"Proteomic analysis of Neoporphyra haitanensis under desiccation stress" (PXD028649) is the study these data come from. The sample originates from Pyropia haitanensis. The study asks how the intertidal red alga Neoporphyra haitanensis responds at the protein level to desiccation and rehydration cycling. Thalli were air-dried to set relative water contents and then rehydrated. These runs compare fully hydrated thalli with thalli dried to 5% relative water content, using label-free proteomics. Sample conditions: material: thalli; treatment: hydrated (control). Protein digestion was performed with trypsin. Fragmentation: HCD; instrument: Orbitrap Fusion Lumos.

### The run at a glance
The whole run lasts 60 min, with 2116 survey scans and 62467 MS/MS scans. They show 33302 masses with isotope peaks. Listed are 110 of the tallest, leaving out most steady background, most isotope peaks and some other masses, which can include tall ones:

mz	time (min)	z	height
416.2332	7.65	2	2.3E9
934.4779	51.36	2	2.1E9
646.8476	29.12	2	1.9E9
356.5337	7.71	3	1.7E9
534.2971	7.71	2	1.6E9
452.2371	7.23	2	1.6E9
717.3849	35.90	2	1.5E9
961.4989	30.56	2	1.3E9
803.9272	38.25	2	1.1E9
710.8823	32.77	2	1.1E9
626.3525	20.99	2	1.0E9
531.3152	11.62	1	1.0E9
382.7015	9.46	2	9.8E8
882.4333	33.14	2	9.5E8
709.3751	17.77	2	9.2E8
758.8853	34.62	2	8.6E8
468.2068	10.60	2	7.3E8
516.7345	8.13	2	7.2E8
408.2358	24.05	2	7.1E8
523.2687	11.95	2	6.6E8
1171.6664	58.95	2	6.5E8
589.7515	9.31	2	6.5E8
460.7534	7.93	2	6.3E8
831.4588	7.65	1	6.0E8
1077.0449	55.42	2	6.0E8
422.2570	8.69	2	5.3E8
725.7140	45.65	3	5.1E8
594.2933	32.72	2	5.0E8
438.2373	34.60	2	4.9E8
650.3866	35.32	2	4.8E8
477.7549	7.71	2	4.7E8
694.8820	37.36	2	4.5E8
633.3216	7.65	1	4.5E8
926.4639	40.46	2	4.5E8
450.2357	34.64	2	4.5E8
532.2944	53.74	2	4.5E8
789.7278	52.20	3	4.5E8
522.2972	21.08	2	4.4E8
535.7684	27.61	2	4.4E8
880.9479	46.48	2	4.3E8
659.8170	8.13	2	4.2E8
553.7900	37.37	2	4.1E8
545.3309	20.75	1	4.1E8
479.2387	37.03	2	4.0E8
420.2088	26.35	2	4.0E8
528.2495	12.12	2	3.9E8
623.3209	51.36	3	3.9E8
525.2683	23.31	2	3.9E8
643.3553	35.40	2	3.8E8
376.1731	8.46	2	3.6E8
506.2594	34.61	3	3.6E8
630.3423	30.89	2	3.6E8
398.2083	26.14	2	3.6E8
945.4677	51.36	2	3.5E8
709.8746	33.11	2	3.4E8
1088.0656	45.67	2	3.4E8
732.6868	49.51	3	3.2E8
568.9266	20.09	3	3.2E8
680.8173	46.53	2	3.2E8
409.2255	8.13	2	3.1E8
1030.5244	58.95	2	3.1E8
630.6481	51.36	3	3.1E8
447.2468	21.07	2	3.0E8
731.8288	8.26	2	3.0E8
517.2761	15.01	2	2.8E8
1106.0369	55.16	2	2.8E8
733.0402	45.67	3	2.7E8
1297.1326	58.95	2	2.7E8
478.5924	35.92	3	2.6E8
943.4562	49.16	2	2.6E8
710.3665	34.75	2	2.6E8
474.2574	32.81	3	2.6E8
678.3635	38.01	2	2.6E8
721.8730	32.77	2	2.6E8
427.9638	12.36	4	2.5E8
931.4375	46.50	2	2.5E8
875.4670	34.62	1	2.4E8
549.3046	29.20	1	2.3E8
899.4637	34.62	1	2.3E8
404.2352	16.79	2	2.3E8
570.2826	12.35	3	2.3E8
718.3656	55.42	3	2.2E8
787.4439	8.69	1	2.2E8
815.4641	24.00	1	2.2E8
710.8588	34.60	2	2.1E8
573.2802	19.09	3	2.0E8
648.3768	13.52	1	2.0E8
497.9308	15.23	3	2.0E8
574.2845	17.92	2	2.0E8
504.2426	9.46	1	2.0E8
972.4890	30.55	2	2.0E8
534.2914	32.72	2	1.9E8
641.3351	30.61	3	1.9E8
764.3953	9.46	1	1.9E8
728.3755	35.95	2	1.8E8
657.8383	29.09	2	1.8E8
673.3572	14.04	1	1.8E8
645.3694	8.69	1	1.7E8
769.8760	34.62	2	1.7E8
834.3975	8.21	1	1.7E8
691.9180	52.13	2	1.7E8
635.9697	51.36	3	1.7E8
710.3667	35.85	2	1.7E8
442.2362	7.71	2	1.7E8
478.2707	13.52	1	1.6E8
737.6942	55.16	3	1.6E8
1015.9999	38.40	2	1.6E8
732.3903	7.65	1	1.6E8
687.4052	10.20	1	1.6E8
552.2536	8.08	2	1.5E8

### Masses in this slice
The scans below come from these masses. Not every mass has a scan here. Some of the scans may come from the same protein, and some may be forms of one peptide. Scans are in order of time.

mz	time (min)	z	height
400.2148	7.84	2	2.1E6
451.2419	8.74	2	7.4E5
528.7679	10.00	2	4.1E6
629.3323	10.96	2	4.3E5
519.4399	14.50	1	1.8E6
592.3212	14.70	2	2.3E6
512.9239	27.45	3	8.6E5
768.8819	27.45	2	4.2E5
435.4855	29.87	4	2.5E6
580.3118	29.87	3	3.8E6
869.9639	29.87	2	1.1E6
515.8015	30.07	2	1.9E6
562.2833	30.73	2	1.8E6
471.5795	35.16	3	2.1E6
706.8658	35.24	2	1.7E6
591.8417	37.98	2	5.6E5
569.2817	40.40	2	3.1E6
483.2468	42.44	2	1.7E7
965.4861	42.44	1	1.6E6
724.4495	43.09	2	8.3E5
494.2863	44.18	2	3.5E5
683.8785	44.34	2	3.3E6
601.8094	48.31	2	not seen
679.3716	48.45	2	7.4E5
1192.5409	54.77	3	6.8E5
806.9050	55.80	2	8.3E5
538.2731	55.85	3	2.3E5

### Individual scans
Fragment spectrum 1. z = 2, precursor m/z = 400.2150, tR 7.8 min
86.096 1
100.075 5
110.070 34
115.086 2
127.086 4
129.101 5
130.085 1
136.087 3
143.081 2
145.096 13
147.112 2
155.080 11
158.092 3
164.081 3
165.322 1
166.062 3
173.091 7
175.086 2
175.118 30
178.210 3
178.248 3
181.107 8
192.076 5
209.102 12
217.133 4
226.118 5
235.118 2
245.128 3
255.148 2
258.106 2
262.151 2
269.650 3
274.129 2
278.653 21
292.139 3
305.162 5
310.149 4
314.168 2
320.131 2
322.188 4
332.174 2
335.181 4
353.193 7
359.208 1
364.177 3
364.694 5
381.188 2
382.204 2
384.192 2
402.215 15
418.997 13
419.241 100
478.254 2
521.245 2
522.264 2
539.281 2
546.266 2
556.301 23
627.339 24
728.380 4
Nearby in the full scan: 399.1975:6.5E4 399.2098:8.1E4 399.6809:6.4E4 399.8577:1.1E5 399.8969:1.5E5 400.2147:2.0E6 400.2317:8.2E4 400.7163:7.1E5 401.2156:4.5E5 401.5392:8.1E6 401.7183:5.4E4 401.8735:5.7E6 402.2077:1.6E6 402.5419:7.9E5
Rank 1: ATAHPFR (prob. 99%)
From: Uncharacterized protein (I4F81_012801, A0ACC3CK76, Pyropia yezoensis)
What each peak is:
86.096 1 ?
100.075 5 ?
110.070 34 Imm-H
115.086 2 ?
127.086 4 ?
129.101 5 ?
130.085 1 ?
136.087 3 ?
143.081 2 ?
145.096 13 a2
147.112 2 ?
155.080 11 b2-H2O
158.092 3 y1-NH3
164.081 3 ?
165.322 1 ?
166.062 3 ?
173.091 7 b2
175.086 2 ?
175.118 30 y1
178.210 3 ?
178.248 3 ?
181.107 8 int. AH-CO
192.076 5 ?
209.102 12 int. AH
217.133 4 int. PF-CO
226.118 5 b3-H2O
235.118 2 int. HP
245.128 3 int. PF
255.148 2 ?
258.106 2 ?
262.151 2 ?
269.650 3 ?
274.129 2 ?
278.653 21 y4++
292.139 3 int. TAH-H2O
305.162 5 y2-NH3
310.149 4 int. TAH
314.168 2 y5++
320.131 2 ?
322.188 4 y2
332.174 2 ?
335.181 4 ?
353.193 7 a4
359.208 1 ?
364.177 3 ?
364.694 5 y6++
381.188 2 b4
382.204 2 ?
384.192 2 ?
402.215 15 y3-NH3
418.997 13 ?
419.241 100 y3
478.254 2 ?
521.245 2 ?
522.264 2 ?
539.281 2 y4-NH3
546.266 2 ?
556.301 23 y4
627.339 24 y5
728.380 4 y6

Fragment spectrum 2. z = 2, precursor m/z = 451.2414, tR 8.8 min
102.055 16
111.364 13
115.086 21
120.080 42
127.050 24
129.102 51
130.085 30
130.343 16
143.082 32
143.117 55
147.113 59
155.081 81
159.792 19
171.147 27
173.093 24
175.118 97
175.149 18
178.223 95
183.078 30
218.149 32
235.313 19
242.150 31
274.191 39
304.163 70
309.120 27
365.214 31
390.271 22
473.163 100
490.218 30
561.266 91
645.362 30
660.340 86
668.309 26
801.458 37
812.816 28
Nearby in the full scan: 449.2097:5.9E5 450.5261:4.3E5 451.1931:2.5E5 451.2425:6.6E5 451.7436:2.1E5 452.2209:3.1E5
Rank 1: AAVVAADER (prob. 90%)
From: Uncharacterized protein (I4F81_009058, A0ACC3C8M3, Pyropia yezoensis)
What each peak is:
102.055 16 Imm-E
111.364 13 ?
115.086 21 a2
120.080 42 ?
127.050 24 ?
129.102 51 ?
130.085 30 ?
130.343 16 ?
143.082 32 b2
143.117 55 ?
147.113 59 ?
155.081 81 ?
159.792 19 ?
171.147 27 ?
173.093 24 ?
175.118 97 y1
175.149 18 ?
178.223 95 ?
183.078 30 ?
218.149 32 ?
235.313 19 ?
242.150 31 b3
274.191 39 ?
304.163 70 y2
309.120 27 ?
365.214 31 ?
390.271 22 ?
473.163 100 ?
490.218 30 y4
561.266 91 y5
645.362 30 ?
660.340 86 y6
668.309 26 ?
801.458 37 ?
812.816 28 ?

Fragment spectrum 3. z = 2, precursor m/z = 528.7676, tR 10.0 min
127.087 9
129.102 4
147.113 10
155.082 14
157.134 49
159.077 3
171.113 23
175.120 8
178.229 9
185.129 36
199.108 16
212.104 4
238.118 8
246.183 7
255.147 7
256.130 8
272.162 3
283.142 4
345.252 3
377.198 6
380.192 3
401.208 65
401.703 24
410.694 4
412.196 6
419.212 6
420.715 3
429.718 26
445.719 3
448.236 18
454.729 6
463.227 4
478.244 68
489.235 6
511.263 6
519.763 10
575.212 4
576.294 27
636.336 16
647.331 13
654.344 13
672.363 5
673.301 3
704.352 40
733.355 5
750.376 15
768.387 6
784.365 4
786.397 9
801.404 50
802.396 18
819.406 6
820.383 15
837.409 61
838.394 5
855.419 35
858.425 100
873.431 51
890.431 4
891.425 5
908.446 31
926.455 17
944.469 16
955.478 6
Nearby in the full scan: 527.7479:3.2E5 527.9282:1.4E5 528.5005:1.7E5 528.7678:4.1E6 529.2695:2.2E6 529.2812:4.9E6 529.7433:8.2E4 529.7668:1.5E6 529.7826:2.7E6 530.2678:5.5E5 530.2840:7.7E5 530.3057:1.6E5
Rank 1: TPGPGAQAAMR (prob. 99%)
From: Uncharacterized protein (I4F81_004152, A0ACC3BUG7, Pyropia yezoensis)
What each peak is:
127.087 9 int. PG-CO
129.102 4 ?
147.113 10 ?
155.082 14 int. PG
157.134 49 ?
159.077 3 ?
171.113 23 a2
175.120 8 y1
178.229 9 ?
185.129 36 ?
199.108 16 b2
212.104 4 int. GPG
238.118 8 b3-H2O
246.183 7 ?
255.147 7 ?
256.130 8 b3
272.162 3 ?
283.142 4 int. GPGA
345.252 3 ?
377.198 6 y3
380.192 3 int. PGPGA
401.208 65 y8++
401.703 24 ?
410.694 4 ?
412.196 6 ?
419.212 6 ?
420.715 3 ?
429.718 26 y9++
445.719 3 ?
448.236 18 y4
454.729 6 ?
463.227 4 b6-H2O
478.244 68 y10++
489.235 6 ?
511.263 6 ?
519.763 10 parent-H2O++
575.212 4 ?
576.294 27 y5
636.336 16 ?
647.331 13 y6
654.344 13 ?
672.363 5 ?
673.301 3 ?
704.352 40 y7
733.355 5 ?
750.376 15 ?
768.387 6 ?
784.365 4 ?
786.397 9 ?
801.404 50 y8
802.396 18 ?
819.406 6 ?
820.383 15 ?
837.409 61 ?
838.394 5 ?
855.419 35 ?
858.425 100 y9
873.431 51 ?
890.431 4 ?
891.425 5 ?
908.446 31 ?
926.455 17 ?
944.469 16 ?
955.478 6 y10

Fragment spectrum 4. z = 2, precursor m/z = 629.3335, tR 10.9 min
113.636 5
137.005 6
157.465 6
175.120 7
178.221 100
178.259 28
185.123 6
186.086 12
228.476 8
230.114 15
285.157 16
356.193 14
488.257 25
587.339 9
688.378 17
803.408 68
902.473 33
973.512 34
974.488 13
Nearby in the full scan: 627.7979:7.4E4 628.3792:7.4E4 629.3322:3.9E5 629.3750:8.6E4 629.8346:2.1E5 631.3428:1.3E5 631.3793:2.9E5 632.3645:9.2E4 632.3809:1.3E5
Rank 1: VGQAVDTVGQAGR (prob. 99%)
From: Uncharacterized protein (I4F81_010520, A0ACC3CDX2, Pyropia yezoensis)
What each peak is:
113.636 5 ?
137.005 6 ?
157.465 6 ?
175.120 7 y1
178.221 100 ?
178.259 28 ?
185.123 6 ?
186.086 12 ?
228.476 8 ?
230.114 15 ?
285.157 16 b3
356.193 14 b4
488.257 25 y5
587.339 9 ?
688.378 17 y7
803.408 68 y8
902.473 33 y9
973.512 34 y10
974.488 13 ?

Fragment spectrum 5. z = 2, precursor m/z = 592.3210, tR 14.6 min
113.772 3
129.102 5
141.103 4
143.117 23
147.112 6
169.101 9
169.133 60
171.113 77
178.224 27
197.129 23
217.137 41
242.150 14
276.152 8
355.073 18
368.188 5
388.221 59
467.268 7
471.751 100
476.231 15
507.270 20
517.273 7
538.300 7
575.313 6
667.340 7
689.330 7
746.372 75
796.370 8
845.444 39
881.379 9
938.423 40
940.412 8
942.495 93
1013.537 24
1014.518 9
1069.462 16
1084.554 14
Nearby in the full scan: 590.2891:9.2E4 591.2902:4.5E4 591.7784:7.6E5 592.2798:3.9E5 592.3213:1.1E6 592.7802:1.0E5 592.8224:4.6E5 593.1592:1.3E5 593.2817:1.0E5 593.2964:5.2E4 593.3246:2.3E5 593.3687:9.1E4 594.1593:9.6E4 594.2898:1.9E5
Rank 1: VAAPVGNVAEEK (prob. 99%)
From: Uncharacterized protein (I4F81_011579, A0ACC3CH62, Pyropia yezoensis)
What each peak is:
113.772 3 ?
129.102 5 y1-H2O
141.103 4 ?
143.117 23 a2
147.112 6 y1
169.101 9 ?
169.133 60 int. PV-CO
171.113 77 b2
178.224 27 ?
197.129 23 int. PV
217.137 41 ?
242.150 14 b3
276.152 8 y2
355.073 18 ?
368.188 5 ?
388.221 59 ?
467.268 7 int. PVGNV
471.751 100 y9++
476.231 15 y4
507.270 20 y10++
517.273 7 ?
538.300 7 int. PVGNVA
575.313 6 y5
667.340 7 ?
689.330 7 ?
746.372 75 y7
796.370 8 ?
845.444 39 y8
881.379 9 ?
938.423 40 ?
940.412 8 ?
942.495 93 y9
1013.537 24 y10
1014.518 9 ?
1069.462 16 ?
1084.554 14 y11

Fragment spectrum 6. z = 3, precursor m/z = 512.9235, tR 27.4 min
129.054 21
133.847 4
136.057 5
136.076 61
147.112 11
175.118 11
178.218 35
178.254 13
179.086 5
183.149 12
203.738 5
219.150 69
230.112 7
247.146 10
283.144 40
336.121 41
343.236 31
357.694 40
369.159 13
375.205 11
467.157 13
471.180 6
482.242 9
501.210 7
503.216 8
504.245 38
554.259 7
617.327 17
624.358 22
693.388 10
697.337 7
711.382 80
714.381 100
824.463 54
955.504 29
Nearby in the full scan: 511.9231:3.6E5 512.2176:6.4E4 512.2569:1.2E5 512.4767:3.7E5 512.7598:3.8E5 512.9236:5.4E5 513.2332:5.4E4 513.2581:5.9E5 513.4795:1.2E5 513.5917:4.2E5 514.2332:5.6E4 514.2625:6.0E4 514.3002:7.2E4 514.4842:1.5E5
Rank 1: FVDGYMISSGHPVK (prob. 99%)
From: Uncharacterized protein (I4F81_011872, A0ACC3CH18, Pyropia yezoensis)
What each peak is:
129.054 21 ?
133.847 4 ?
136.057 5 ?
136.076 61 Imm-Y
147.112 11 y1
175.118 11 ?
178.218 35 ?
178.254 13 ?
179.086 5 ?
183.149 12 ?
203.738 5 ?
219.150 69 a2
230.112 7 ?
247.146 10 b2
283.144 40 ?
336.121 41 int. DGY
343.236 31 y3
357.694 40 ?
369.159 13 ?
375.205 11 ?
467.157 13 ?
471.180 6 ?
482.242 9 ?
501.210 7 ?
503.216 8 ?
504.245 38 ?
554.259 7 ?
617.327 17 ?
624.358 22 y6
693.388 10 ?
697.337 7 ?
711.382 80 y7
714.381 100 ?
824.463 54 y8
955.504 29 y9

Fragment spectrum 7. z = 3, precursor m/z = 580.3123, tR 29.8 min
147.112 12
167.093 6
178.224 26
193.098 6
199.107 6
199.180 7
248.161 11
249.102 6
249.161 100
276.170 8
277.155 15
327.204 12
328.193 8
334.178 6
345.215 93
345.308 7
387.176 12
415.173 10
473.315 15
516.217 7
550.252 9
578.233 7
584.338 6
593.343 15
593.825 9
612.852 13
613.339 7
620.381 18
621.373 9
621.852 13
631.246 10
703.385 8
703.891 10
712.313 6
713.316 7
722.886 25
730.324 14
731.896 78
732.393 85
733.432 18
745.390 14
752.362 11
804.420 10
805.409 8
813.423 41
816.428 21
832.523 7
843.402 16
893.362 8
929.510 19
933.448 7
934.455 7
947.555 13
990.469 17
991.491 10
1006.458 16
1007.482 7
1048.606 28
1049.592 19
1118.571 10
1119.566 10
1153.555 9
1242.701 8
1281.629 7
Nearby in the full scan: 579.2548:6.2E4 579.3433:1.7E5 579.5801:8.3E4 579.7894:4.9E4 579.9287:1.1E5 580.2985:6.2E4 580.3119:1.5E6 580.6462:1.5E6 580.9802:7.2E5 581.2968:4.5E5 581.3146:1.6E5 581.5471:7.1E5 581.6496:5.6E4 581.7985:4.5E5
Rank 1: LYGYGHTDVLFKPTK (prob. 99%)
From: Uncharacterized protein (I4F81_012801, A0ACC3CK76, Pyropia yezoensis)
What each peak is:
147.112 12 y1
167.093 6 ?
178.224 26 ?
193.098 6 ?
199.107 6 int. PT
199.180 7 ?
248.161 11 y2
249.102 6 ?
249.161 100 a2
276.170 8 int. FK
277.155 15 b2
327.204 12 y3-H2O
328.193 8 y3-NH3
334.178 6 b3
345.215 93 y3
345.308 7 ?
387.176 12 ?
415.173 10 int. GYGH
473.315 15 y4
516.217 7 ?
550.252 9 ?
578.233 7 ?
584.338 6 y10-H2O++
593.343 15 y10++
593.825 9 ?
612.852 13 y11-H2O++
613.339 7 y11-NH3++
620.381 18 y5
621.373 9 ?
621.852 13 y11++
631.246 10 ?
703.385 8 y12++
703.891 10 y12++ iso1
712.313 6 ?
713.316 7 ?
722.886 25 y13-H2O++
730.324 14 ?
731.896 78 y13++
732.393 85 y13++ iso1
733.432 18 ?
745.390 14 ?
752.362 11 ?
804.420 10 y14-H2O++
805.409 8 ?
813.423 41 y14++
816.428 21 ?
832.523 7 y7
843.402 16 ?
893.362 8 ?
929.510 19 ?
933.448 7 ?
934.455 7 ?
947.555 13 y8
990.469 17 ?
991.491 10 ?
1006.458 16 b9
1007.482 7 ?
1048.606 28 y9
1049.592 19 ?
1118.571 10 ?
1119.566 10 b10
1153.555 9 ?
1242.701 8 y11
1281.629 7 ?

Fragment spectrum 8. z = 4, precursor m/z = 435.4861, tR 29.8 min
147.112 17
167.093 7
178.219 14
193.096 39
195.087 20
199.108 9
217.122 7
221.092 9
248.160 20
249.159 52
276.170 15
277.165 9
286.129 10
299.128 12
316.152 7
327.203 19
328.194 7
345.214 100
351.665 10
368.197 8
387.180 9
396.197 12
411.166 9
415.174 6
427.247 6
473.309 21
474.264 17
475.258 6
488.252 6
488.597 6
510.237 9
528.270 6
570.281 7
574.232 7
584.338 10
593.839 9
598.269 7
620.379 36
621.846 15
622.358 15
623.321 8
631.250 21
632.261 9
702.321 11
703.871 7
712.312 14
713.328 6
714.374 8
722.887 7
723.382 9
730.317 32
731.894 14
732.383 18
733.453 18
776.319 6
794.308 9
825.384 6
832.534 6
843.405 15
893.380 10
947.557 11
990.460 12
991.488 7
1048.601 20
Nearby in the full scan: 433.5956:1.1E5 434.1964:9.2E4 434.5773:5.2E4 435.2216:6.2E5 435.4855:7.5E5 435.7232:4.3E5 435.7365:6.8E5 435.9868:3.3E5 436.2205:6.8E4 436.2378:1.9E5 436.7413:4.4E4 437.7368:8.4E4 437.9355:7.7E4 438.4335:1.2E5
The same neutral mass as scan 7, in a different charge state and at about the same time. Shared peaks include that scan's y3, y4, y5, y7, y8, y9, y11++ and y13++.
Rank 1: LYGYGHTDVLFKPTK (prob. 99%)
From: Uncharacterized protein (I4F81_012801, A0ACC3CK76, Pyropia yezoensis)
What each peak is:
147.112 17 y1
167.093 7 int. GH-CO
178.219 14 ?
193.096 39 int. YG-CO
195.087 20 int. GH
199.108 9 int. PT
217.122 7 ?
221.092 9 int. YG
248.160 20 y2
249.159 52 a2
276.170 15 int. FK
277.165 9 ?
286.129 10 ?
299.128 12 ?
316.152 7 int. TDV
327.203 19 y3-H2O
328.194 7 ?
345.214 100 y3
351.665 10 ?
368.197 8 ?
387.180 9 ?
396.197 12 ?
411.166 9 ?
415.174 6 int. GYGH
427.247 6 ?
473.309 21 y4
474.264 17 ?
475.258 6 int. DVLF
488.252 6 y13+++
488.597 6 ?
510.237 9 ?
528.270 6 ?
570.281 7 ?
574.232 7 ?
584.338 10 y10-H2O++
593.839 9 ?
598.269 7 ?
620.379 36 y5
621.846 15 y11++
622.358 15 ?
623.321 8 ?
631.250 21 ?
632.261 9 ?
702.321 11 ?
703.871 7 ?
712.312 14 ?
713.328 6 ?
714.374 8 ?
722.887 7 y13-H2O++
723.382 9 y13-NH3++
730.317 32 ?
731.894 14 y13++
732.383 18 ?
733.453 18 y6
776.319 6 ?
794.308 9 ?
825.384 6 ?
832.534 6 y7
843.405 15 ?
893.380 10 ?
947.557 11 y8
990.460 12 ?
991.488 7 ?
1048.601 20 y9

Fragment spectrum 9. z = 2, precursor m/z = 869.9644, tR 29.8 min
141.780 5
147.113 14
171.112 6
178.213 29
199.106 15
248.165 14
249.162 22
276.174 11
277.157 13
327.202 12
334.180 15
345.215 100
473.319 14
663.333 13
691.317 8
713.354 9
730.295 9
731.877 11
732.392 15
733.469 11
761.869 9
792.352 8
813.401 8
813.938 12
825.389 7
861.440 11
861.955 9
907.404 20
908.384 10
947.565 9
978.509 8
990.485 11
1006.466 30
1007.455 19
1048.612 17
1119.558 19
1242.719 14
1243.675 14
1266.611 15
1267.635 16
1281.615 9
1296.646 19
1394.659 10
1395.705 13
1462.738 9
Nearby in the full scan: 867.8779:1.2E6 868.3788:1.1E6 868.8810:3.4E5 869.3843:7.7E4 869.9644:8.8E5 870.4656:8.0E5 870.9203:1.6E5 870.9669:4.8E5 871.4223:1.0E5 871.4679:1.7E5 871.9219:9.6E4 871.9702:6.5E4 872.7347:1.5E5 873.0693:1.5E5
The same neutral mass as scan 7, in a different charge state and at about the same time. The peaks in common include that scan's b9, b10, y1, y2, y3, y4, y8 and y9.
Rank 1: LYGYGHTDVLFKPTK (prob. 99%)
From: Uncharacterized protein (I4F81_012801, A0ACC3CK76, Pyropia yezoensis)
What each peak is:
141.780 5 ?
147.113 14 y1
171.112 6 ?
178.213 29 ?
199.106 15 ?
248.165 14 y2
249.162 22 a2
276.174 11 int. FK
277.157 13 b2
327.202 12 y3-H2O
334.180 15 b3
345.215 100 y3
473.319 14 y4
663.333 13 a6
691.317 8 b6
713.354 9 ?
730.295 9 ?
731.877 11 y13++
732.392 15 ?
733.469 11 y6
761.869 9 ?
792.352 8 ?
813.401 8 ?
813.938 12 ?
825.389 7 ?
861.440 11 parent-NH3++
861.955 9 ?
907.404 20 b8
908.384 10 ?
947.565 9 y8
978.509 8 ?
990.485 11 ?
1006.466 30 b9
1007.455 19 ?
1048.612 17 y9
1119.558 19 b10
1242.719 14 ?
1243.675 14 ?
1266.611 15 b11
1267.635 16 ?
1281.615 9 ?
1296.646 19 ?
1394.659 10 ?
1395.705 13 ?
1462.738 9 ?

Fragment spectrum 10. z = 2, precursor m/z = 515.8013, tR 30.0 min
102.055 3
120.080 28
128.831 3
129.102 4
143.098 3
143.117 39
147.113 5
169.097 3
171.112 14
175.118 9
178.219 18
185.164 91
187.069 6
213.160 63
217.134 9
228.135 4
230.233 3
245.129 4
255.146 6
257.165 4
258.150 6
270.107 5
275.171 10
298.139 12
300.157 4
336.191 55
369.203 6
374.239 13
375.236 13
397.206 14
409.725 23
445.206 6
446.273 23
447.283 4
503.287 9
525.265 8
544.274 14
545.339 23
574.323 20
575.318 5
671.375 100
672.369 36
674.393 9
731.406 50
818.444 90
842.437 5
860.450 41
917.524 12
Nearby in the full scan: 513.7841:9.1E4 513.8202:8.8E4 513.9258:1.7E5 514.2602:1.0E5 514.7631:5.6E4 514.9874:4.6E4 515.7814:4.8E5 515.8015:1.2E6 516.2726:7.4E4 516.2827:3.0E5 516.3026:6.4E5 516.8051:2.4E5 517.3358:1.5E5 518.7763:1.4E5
Rank 1: IVFPAEVQK (prob. 99%)
From: Uncharacterized protein (I4F81_009634, A0ACC3CBH3, Pyropia yezoensis)
What each peak is:
102.055 3 Imm-E
120.080 28 Imm-F
128.831 3 ?
129.102 4 y1-H2O
143.098 3 ?
143.117 39 ?
147.113 5 y1
169.097 3 int. PA
171.112 14 ?
175.118 9 ?
178.219 18 ?
185.164 91 a2
187.069 6 ?
213.160 63 b2
217.134 9 int. FP-CO
228.135 4 int. VQ
230.233 3 ?
245.129 4 int. FP
255.146 6 ?
257.165 4 ?
258.150 6 ?
270.107 5 ?
275.171 10 y2
298.139 12 int. PAE
300.157 4 int. AEV
336.191 55 y6++
369.203 6 ?
374.239 13 y3
375.236 13 ?
397.206 14 ?
409.725 23 y7++
445.206 6 int. FPAE
446.273 23 ?
447.283 4 ?
503.287 9 y4
525.265 8 int. PAEVQ
544.274 14 ?
545.339 23 ?
574.323 20 y5
575.318 5 ?
671.375 100 y6
672.369 36 ?
674.393 9 ?
731.406 50 ?
818.444 90 y7
842.437 5 ?
860.450 41 ?
917.524 12 y8

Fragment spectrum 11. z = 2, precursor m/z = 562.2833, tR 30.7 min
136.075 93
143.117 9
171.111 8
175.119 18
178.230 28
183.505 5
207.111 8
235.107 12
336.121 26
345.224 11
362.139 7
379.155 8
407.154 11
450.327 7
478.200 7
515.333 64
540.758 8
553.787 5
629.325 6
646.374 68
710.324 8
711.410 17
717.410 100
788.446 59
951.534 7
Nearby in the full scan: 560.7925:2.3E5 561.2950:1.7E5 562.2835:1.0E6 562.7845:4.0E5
Rank 1: GDYAAMGIAVR (prob. 99%)
From: Uncharacterized protein (I4F81_009634, A0ACC3CBH3, Pyropia yezoensis)
What each peak is:
136.075 93 Imm-Y
143.117 9 ?
171.111 8 ?
175.119 18 y1
178.230 28 ?
183.505 5 ?
207.111 8 int. YA-CO
235.107 12 int. YA
336.121 26 b3
345.224 11 y3
362.139 7 ?
379.155 8 ?
407.154 11 b4
450.327 7 ?
478.200 7 b5
515.333 64 y5
540.758 8 ?
553.787 5 ?
629.325 6 ?
646.374 68 y6
710.324 8 ?
711.410 17 ?
717.410 100 y7
788.446 59 y8
951.534 7 ?

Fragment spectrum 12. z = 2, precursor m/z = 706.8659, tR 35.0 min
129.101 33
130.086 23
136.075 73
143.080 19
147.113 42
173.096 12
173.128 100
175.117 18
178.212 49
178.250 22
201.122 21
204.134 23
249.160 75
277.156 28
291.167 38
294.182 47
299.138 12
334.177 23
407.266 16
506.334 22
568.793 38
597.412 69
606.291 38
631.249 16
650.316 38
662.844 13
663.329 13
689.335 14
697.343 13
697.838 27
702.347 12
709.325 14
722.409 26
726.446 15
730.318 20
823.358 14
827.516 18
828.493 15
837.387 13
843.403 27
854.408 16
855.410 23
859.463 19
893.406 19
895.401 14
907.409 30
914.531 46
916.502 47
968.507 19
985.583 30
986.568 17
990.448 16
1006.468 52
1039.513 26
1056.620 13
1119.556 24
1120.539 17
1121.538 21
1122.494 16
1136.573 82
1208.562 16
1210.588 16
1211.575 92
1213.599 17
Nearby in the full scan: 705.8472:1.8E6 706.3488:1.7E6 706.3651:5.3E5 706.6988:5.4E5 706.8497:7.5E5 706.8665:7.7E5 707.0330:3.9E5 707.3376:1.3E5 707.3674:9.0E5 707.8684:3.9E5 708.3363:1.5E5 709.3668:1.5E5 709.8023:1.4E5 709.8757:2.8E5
Relative to scan 9, this peptide measures about 326.20 Da lighter. Shared peaks include scan 9's b2, b3, b8, b9, b10 and y1. Shifted by that mass, divided by the ion's charge: that scan's y6 to 407.266 (y3 here), y9 to 722.409 (y6 here), y13++ to 568.793 (y10++ here).
Rank 1: LYGYGHTDVLFK (prob. 99%)
From: Uncharacterized protein (I4F81_012801, A0ACC3CK76, Pyropia yezoensis)
What each peak is:
129.101 33 y1-H2O
130.086 23 y1-NH3
136.075 73 Imm-Y
143.080 19 ?
147.113 42 y1
173.096 12 ?
173.128 100 ?
175.117 18 ?
178.212 49 ?
178.250 22 ?
201.122 21 ?
204.134 23 ?
249.160 75 a2
277.156 28 b2
291.167 38 ?
294.182 47 y2
299.138 12 ?
334.177 23 b3
407.266 16 y3
506.334 22 y4
568.793 38 y10++
597.412 69 ?
606.291 38 ?
631.249 16 ?
650.316 38 y11++
662.844 13 ?
663.329 13 ?
689.335 14 ?
697.343 13 ?
697.838 27 ?
702.347 12 ?
709.325 14 ?
722.409 26 y6
726.446 15 ?
730.318 20 ?
823.358 14 ?
827.516 18 ?
828.493 15 ?
837.387 13 ?
843.403 27 ?
854.408 16 ?
855.410 23 ?
859.463 19 y7
893.406 19 ?
895.401 14 ?
907.409 30 b8
914.531 46 ?
916.502 47 y8
968.507 19 ?
985.583 30 ?
986.568 17 ?
990.448 16 ?
1006.468 52 b9
1039.513 26 ?
1056.620 13 ?
1119.556 24 b10
1120.539 17 ?
1121.538 21 ?
1122.494 16 ?
1136.573 82 y10
1208.562 16 ?
1210.588 16 ?
1211.575 92 ?
1213.599 17 ?

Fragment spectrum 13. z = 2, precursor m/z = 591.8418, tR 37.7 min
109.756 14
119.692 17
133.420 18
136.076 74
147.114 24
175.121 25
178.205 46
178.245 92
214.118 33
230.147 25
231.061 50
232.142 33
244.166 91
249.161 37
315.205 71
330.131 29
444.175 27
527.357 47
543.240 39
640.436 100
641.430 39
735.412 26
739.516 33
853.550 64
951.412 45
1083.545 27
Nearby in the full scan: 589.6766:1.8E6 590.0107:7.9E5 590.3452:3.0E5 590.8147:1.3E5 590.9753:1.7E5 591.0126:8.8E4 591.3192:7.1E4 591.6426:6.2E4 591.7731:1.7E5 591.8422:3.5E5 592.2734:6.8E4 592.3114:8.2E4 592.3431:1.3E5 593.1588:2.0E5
Rank 1: DDVNVILVAPK (prob. 99%)
From: Uncharacterized protein (I4F81_011579, A0ACC3CH62, Pyropia yezoensis)
What each peak is:
109.756 14 ?
119.692 17 ?
133.420 18 ?
136.076 74 ?
147.114 24 y1
175.121 25 ?
178.205 46 ?
178.245 92 ?
214.118 33 int. VN
230.147 25 ?
231.061 50 b2
232.142 33 ?
244.166 91 y2
249.161 37 ?
315.205 71 y3
330.131 29 b3
444.175 27 b4
527.357 47 y5
543.240 39 b5
640.436 100 y6
641.430 39 ?
735.412 26 ?
739.516 33 y7
853.550 64 y8
951.412 45 ?
1083.545 27 ?

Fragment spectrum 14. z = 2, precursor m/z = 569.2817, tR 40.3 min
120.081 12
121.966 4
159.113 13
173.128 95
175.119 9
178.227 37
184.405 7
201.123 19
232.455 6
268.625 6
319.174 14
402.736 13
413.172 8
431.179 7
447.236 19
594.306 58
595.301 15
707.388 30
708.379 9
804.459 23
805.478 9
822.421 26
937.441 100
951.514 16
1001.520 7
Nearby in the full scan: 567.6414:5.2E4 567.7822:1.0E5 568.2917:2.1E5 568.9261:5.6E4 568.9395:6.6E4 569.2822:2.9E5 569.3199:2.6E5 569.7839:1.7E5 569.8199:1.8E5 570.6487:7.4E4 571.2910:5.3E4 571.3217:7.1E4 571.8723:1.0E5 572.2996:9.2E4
Rank 1: SLDDLFQSGR (prob. 99%)
From: Uncharacterized protein (I4F81_010330, A0ACC3CCD9, Pyropia yezoensis)
What each peak is:
120.081 12 Imm-F
121.966 4 ?
159.113 13 ?
173.128 95 a2
175.119 9 y1
178.227 37 ?
184.405 7 ?
201.123 19 b2
232.455 6 ?
268.625 6 ?
319.174 14 y3
402.736 13 ?
413.172 8 b4-H2O
431.179 7 b4
447.236 19 y4
594.306 58 y5
595.301 15 ?
707.388 30 y6
708.379 9 ?
804.459 23 ?
805.478 9 ?
822.421 26 y7
937.441 100 y8
951.514 16 ?
1001.520 7 ?

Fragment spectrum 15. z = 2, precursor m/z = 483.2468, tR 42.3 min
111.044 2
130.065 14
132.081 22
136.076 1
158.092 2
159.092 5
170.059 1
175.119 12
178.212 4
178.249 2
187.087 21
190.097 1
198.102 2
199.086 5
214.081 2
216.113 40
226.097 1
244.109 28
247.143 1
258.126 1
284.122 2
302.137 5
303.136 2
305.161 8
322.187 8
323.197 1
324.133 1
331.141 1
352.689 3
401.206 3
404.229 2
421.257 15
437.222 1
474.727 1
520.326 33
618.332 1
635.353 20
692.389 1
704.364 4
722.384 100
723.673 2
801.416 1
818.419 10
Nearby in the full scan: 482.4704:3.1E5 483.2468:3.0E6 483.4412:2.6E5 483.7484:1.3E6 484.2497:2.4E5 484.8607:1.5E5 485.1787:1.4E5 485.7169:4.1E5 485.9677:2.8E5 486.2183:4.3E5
Rank 1: GWSDVVFR (prob. 99%)
From: Uncharacterized protein (I4F81_012801, A0ACC3CK76, Pyropia yezoensis)
What each peak is:
111.044 2 ?
130.065 14 ?
132.081 22 ?
136.076 1 ?
158.092 2 y1-NH3
159.092 5 Imm-W
170.059 1 ?
175.119 12 y1
178.212 4 ?
178.249 2 ?
187.087 21 ?
190.097 1 ?
198.102 2 ?
199.086 5 ?
214.081 2 ?
216.113 40 a2
226.097 1 b2-H2O
244.109 28 b2
247.143 1 int. VF
258.126 1 ?
284.122 2 ?
302.137 5 int. SDV
303.136 2 ?
305.161 8 y2-NH3
322.187 8 y2
323.197 1 ?
324.133 1 ?
331.141 1 b3
352.689 3 y6-H2O++
401.206 3 int. SDVV
404.229 2 y3-NH3
421.257 15 y3
437.222 1 ?
474.727 1 ?
520.326 33 y4
618.332 1 y5-NH3
635.353 20 y5
692.389 1 ?
704.364 4 ?
722.384 100 y6
723.673 2 ?
801.416 1 ?
818.419 10 ?

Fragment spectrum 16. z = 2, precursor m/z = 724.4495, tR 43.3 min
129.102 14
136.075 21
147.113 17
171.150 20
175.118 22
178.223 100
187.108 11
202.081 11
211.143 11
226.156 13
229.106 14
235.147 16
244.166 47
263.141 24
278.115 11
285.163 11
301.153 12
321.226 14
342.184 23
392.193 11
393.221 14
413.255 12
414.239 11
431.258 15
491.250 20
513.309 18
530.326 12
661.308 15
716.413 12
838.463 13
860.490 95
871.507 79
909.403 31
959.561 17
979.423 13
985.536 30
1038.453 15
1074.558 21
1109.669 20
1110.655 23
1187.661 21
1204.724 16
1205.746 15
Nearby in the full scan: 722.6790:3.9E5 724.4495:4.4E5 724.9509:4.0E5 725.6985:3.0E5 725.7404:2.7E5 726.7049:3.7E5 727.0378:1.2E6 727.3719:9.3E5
Rank 1: KPLPDVITVLQPK (prob. 50%)
From: Uncharacterized protein (I4F81_011872, A0ACC3CH18, Pyropia yezoensis), if the peptide is right
What each peak is:
129.102 14 y1-H2O
136.075 21 ?
147.113 17 y1
171.150 20 ?
175.118 22 ?
178.223 100 ?
187.108 11 ?
202.081 11 ?
211.143 11 ?
226.156 13 b2
229.106 14 ?
235.147 16 ?
244.166 47 y2
263.141 24 ?
278.115 11 ?
285.163 11 ?
301.153 12 ?
321.226 14 b3-H2O
342.184 23 ?
392.193 11 ?
393.221 14 ?
413.255 12 ?
414.239 11 ?
431.258 15 ?
491.250 20 ?
513.309 18 ?
530.326 12 b10-NH3++
661.308 15 ?
716.413 12 ?
838.463 13 ?
860.490 95 ?
871.507 79 ?
909.403 31 ?
959.561 17 ?
979.423 13 ?
985.536 30 ?
1038.453 15 ?
1074.558 21 ?
1109.669 20 y10
1110.655 23 ?
1187.661 21 ?
1204.724 16 b11
1205.746 15 ?

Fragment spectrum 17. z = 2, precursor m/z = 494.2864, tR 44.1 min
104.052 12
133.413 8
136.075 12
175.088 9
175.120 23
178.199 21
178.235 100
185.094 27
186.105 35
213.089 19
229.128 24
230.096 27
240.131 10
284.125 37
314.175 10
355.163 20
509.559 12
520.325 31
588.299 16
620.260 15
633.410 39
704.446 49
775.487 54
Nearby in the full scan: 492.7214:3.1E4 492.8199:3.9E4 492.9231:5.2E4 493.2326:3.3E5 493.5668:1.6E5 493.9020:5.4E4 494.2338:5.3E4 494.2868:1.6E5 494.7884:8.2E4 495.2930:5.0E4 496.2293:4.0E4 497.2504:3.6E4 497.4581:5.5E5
Rank 1: DPAALFVVR (prob. 99%)
From: Uncharacterized protein (I4F81_010520, A0ACC3CDX2, Pyropia yezoensis)
What each peak is:
104.052 12 ?
133.413 8 ?
136.075 12 ?
175.088 9 ?
175.120 23 y1
178.199 21 ?
178.235 100 ?
185.094 27 a2
186.105 35 ?
213.089 19 b2
229.128 24 ?
230.096 27 ?
240.131 10 ?
284.125 37 b3
314.175 10 ?
355.163 20 b4
509.559 12 ?
520.325 31 y4
588.299 16 ?
620.260 15 ?
633.410 39 y5
704.446 49 y6
775.487 54 y7

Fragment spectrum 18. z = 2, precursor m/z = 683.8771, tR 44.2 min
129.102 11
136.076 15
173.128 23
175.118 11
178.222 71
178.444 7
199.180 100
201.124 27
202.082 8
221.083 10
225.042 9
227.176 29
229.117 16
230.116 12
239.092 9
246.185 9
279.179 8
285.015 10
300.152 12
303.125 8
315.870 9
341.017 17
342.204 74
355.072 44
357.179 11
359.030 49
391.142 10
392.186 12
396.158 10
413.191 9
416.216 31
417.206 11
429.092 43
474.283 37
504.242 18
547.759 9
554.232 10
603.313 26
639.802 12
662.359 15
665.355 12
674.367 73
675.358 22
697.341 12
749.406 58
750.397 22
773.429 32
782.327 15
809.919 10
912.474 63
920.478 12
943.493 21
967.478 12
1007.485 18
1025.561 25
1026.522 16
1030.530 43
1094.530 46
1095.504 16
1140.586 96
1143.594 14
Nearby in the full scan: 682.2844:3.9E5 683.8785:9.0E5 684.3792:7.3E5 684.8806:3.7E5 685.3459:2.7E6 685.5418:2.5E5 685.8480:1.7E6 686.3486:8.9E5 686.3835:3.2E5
Rank 1: LIDLYSSTDIVK (prob. 99%)
From: Uncharacterized protein (I4F81_006327, A0ACC3C1P2, Pyropia yezoensis)
What each peak is:
129.102 11 y1-H2O
136.076 15 Imm-Y
173.128 23 ?
175.118 11 ?
178.222 71 ?
178.444 7 ?
199.180 100 a2
201.124 27 ?
202.082 8 ?
221.083 10 ?
225.042 9 ?
227.176 29 b2
229.117 16 ?
230.116 12 ?
239.092 9 ?
246.185 9 y2
279.179 8 ?
285.015 10 ?
300.152 12 ?
303.125 8 ?
315.870 9 ?
341.017 17 ?
342.204 74 b3
355.072 44 ?
357.179 11 ?
359.030 49 ?
391.142 10 ?
392.186 12 int. DLY
396.158 10 ?
413.191 9 ?
416.216 31 ?
417.206 11 ?
429.092 43 ?
474.283 37 y4
504.242 18 ?
547.759 9 ?
554.232 10 ?
603.313 26 ?
639.802 12 ?
662.359 15 ?
665.355 12 ?
674.367 73 ?
675.358 22 parent-NH3++
697.341 12 ?
749.406 58 y7
750.397 22 ?
773.429 32 ?
782.327 15 ?
809.919 10 ?
912.474 63 y8
920.478 12 ?
943.493 21 ?
967.478 12 ?
1007.485 18 ?
1025.561 25 y9
1026.522 16 ?
1030.530 43 ?
1094.530 46 ?
1095.504 16 ?
1140.586 96 y10
1143.594 14 ?

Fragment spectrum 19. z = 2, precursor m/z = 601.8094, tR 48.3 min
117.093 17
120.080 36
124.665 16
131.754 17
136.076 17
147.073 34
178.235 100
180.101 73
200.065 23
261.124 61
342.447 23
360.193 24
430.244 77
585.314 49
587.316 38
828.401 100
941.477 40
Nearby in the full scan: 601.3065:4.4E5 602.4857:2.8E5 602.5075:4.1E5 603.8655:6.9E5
Rank 1: IM(ox)LPWDPTGR selected as M+1 (prob. 75%)
From: Uncharacterized protein (I4F81_011872, A0ACC3CH18, Pyropia yezoensis), if the peptide is right
What each peak is:
117.093 17 ?
120.080 36 ?
124.665 16 ?
131.754 17 ?
136.076 17 ?
147.073 34 ?
178.235 100 ?
180.101 73 ?
200.065 23 ?
261.124 61 b2
342.447 23 ?
360.193 24 ?
430.244 77 y4
585.314 49 ?
587.316 38 ?
828.401 100 y7
941.477 40 y8

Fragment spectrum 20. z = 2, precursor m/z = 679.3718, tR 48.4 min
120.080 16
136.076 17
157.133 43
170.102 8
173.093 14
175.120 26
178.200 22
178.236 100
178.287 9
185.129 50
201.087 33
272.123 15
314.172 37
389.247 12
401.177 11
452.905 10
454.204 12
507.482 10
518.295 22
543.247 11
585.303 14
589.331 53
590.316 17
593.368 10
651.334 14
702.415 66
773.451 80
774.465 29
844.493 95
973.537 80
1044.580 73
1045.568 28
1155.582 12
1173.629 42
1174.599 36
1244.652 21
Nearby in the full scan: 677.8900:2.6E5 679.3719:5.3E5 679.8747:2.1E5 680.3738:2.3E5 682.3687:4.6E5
Rank 1: LAEAEAALAELTR (prob. 99%)
From: Uncharacterized protein (I4F81_004166, A0ACC3BVE3, Pyropia yezoensis)
What each peak is:
120.080 16 ?
136.076 17 ?
157.133 43 a2
170.102 8 ?
173.093 14 int. AE-CO
175.120 26 y1
178.200 22 ?
178.236 100 ?
178.287 9 ?
185.129 50 b2
201.087 33 int. AE
272.123 15 int. AEA
314.172 37 b3
389.247 12 y3
401.177 11 ?
452.905 10 ?
454.204 12 ?
507.482 10 ?
518.295 22 y4
543.247 11 ?
585.303 14 ?
589.331 53 y5
590.316 17 ?
593.368 10 ?
651.334 14 ?
702.415 66 y6
773.451 80 y7
774.465 29 ?
844.493 95 y8
973.537 80 y9
1044.580 73 y10
1045.568 28 ?
1155.582 12 ?
1173.629 42 y11
1174.599 36 ?
1244.652 21 y12

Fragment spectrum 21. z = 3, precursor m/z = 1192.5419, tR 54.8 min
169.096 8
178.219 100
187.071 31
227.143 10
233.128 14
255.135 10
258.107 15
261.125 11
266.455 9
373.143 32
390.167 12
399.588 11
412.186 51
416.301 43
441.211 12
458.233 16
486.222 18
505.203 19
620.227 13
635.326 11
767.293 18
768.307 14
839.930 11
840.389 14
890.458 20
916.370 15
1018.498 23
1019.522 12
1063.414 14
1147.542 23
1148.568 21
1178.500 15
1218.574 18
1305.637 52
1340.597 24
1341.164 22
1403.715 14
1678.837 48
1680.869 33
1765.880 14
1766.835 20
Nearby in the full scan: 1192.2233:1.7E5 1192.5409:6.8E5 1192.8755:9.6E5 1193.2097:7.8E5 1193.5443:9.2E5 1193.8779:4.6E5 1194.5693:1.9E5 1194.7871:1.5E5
Rank 1: GEADLPAGADPYEDFDFSPYLSAEQTEEDLRK (prob. 90%)
From: Uncharacterized protein (I4F81_009634, A0ACC3CBH3, Pyropia yezoensis)
What each peak is:
169.096 8 ?
178.219 100 ?
187.071 31 b2
227.143 10 ?
233.128 14 ?
255.135 10 ?
258.107 15 b3
261.125 11 ?
266.455 9 ?
373.143 32 b4
390.167 12 int. PYE
399.588 11 ?
412.186 51 int. PAGAD
416.301 43 y3
441.211 12 ?
458.233 16 ?
486.222 18 b5
505.203 19 ?
620.227 13 ?
635.326 11 ?
767.293 18 int. PYEDFD
768.307 14 ?
839.930 11 y14++
840.389 14 ?
890.458 20 y7
916.370 15 ?
1018.498 23 y8
1019.522 12 ?
1063.414 14 ?
1147.542 23 y9
1148.568 21 ?
1178.500 15 ?
1218.574 18 y10
1305.637 52 y11
1340.597 24 ?
1341.164 22 ?
1403.715 14 ?
1678.837 48 y14
1680.869 33 ?
1765.880 14 y15
1766.835 20 ?

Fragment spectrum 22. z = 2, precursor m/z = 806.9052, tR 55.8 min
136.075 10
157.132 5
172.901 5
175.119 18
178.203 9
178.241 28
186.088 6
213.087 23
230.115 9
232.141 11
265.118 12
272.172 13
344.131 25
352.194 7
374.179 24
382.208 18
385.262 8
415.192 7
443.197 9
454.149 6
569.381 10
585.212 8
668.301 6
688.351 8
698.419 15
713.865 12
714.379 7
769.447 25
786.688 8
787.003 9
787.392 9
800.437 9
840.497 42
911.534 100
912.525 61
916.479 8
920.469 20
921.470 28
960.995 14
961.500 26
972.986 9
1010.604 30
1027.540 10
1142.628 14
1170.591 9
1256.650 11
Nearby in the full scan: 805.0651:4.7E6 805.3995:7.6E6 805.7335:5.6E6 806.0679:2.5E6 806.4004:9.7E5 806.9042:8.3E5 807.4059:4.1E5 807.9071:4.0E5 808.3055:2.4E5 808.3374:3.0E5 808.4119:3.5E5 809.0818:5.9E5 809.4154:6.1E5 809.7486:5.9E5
Rank 1: DGSPDMVAAAEAILPR (prob. 99%)
From: Uncharacterized protein (I4F81_009634, A0ACC3CBH3, Pyropia yezoensis)
What each peak is:
136.075 10 ?
157.132 5 ?
172.901 5 ?
175.119 18 y1
178.203 9 ?
178.241 28 ?
186.088 6 ?
213.087 23 ?
230.115 9 ?
232.141 11 ?
265.118 12 ?
272.172 13 y2
344.131 25 ?
352.194 7 ?
374.179 24 ?
382.208 18 ?
385.262 8 y3
415.192 7 ?
443.197 9 int. PDMV
454.149 6 b5-H2O
569.381 10 y5
585.212 8 ?
668.301 6 ?
688.351 8 ?
698.419 15 y6
713.865 12 ?
714.379 7 ?
769.447 25 y7
786.688 8 ?
787.003 9 ?
787.392 9 ?
800.437 9 ?
840.497 42 y8
911.534 100 y9
912.525 61 ?
916.479 8 ?
920.469 20 ?
921.470 28 ?
960.995 14 ?
961.500 26 ?
972.986 9 ?
1010.604 30 y10
1027.540 10 ?
1142.628 14 ?
1170.591 9 ?
1256.650 11 y12

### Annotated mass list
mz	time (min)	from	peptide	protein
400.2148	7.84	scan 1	ATAHPFR	Uncharacterized protein (A0ACC3CK76)
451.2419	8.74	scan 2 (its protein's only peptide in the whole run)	AAVVAADER	Uncharacterized protein (A0ACC3C8M3) (rests on one peptide)
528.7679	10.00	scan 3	TPGPGAQAAMR	Uncharacterized protein (A0ACC3BUG7)
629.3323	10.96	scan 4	VGQAVDTVGQAGR	Uncharacterized protein (A0ACC3CDX2)
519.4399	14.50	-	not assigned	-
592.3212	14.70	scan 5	VAAPVGNVAEEK	Uncharacterized protein (A0ACC3CH62)
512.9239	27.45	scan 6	FVDGYMISSGHPVK	Uncharacterized protein (A0ACC3CH18)
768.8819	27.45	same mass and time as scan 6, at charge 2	FVDGYMISSGHPVK	Uncharacterized protein (A0ACC3CH18)
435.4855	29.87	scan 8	LYGYGHTDVLFKPTK	Uncharacterized protein (A0ACC3CK76)
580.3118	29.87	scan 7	LYGYGHTDVLFKPTK	Uncharacterized protein (A0ACC3CK76)
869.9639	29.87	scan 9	LYGYGHTDVLFKPTK	Uncharacterized protein (A0ACC3CK76)
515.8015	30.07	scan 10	IVFPAEVQK	Uncharacterized protein (A0ACC3CBH3)
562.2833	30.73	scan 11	GDYAAMGIAVR	Uncharacterized protein (A0ACC3CBH3)
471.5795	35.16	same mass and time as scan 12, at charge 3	LYGYGHTDVLFK	Uncharacterized protein (A0ACC3CK76)
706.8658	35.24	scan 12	LYGYGHTDVLFK	Uncharacterized protein (A0ACC3CK76)
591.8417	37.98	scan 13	DDVNVILVAPK	Uncharacterized protein (A0ACC3CH62)
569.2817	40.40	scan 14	SLDDLFQSGR	Uncharacterized protein (A0ACC3CCD9)
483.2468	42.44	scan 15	GWSDVVFR	Uncharacterized protein (A0ACC3CK76)
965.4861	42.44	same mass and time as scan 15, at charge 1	GWSDVVFR	Uncharacterized protein (A0ACC3CK76)
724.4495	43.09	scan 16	KPLPDVITVLQPK (uncertain)	Uncharacterized protein (A0ACC3CH18), if the peptide is right
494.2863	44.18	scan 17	DPAALFVVR	Uncharacterized protein (A0ACC3CDX2)
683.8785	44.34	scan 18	LIDLYSSTDIVK	Uncharacterized protein (A0ACC3C1P2)
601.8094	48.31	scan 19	IM(ox)LPWDPTGR selected as M+1 (uncertain)	Uncharacterized protein (A0ACC3CH18), if the peptide is right
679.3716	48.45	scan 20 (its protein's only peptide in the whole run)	LAEAEAALAELTR	Uncharacterized protein (A0ACC3BVE3) (rests on one peptide)
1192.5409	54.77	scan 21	GEADLPAGADPYEDFDFSPYLSAEQTEEDLRK	Uncharacterized protein (A0ACC3CBH3)
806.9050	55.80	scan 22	DGSPDMVAAAEAILPR	Uncharacterized protein (A0ACC3CBH3)
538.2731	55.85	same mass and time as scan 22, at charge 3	DGSPDMVAAAEAILPR	Uncharacterized protein (A0ACC3CBH3)

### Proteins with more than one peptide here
- Scans 1, 7, 8, 9, 12 and 15: 4 peptides of Uncharacterized protein (I4F81_012801, A0ACC3CK76, Pyropia yezoensis). These scans cover residues 281-295, 337-344 and 461-467 of its 744 residues.
- Scans 4 and 17: 2 peptides of Uncharacterized protein (I4F81_010520, A0ACC3CDX2, Pyropia yezoensis). These scans cover residues 872-880 and 964-976 of its 1063 residues.
- Scans 5 and 13: 2 peptides of Uncharacterized protein (I4F81_011579, A0ACC3CH62, Pyropia yezoensis). These scans cover residues 48-59 and 219-229 of its 568 residues.
- Scans 10, 11, 21 and 22: 4 peptides of Uncharacterized protein (I4F81_009634, A0ACC3CBH3, Pyropia yezoensis). These scans cover residues 16-47, 220-235, 296-306 and 391-399 of its 643 residues.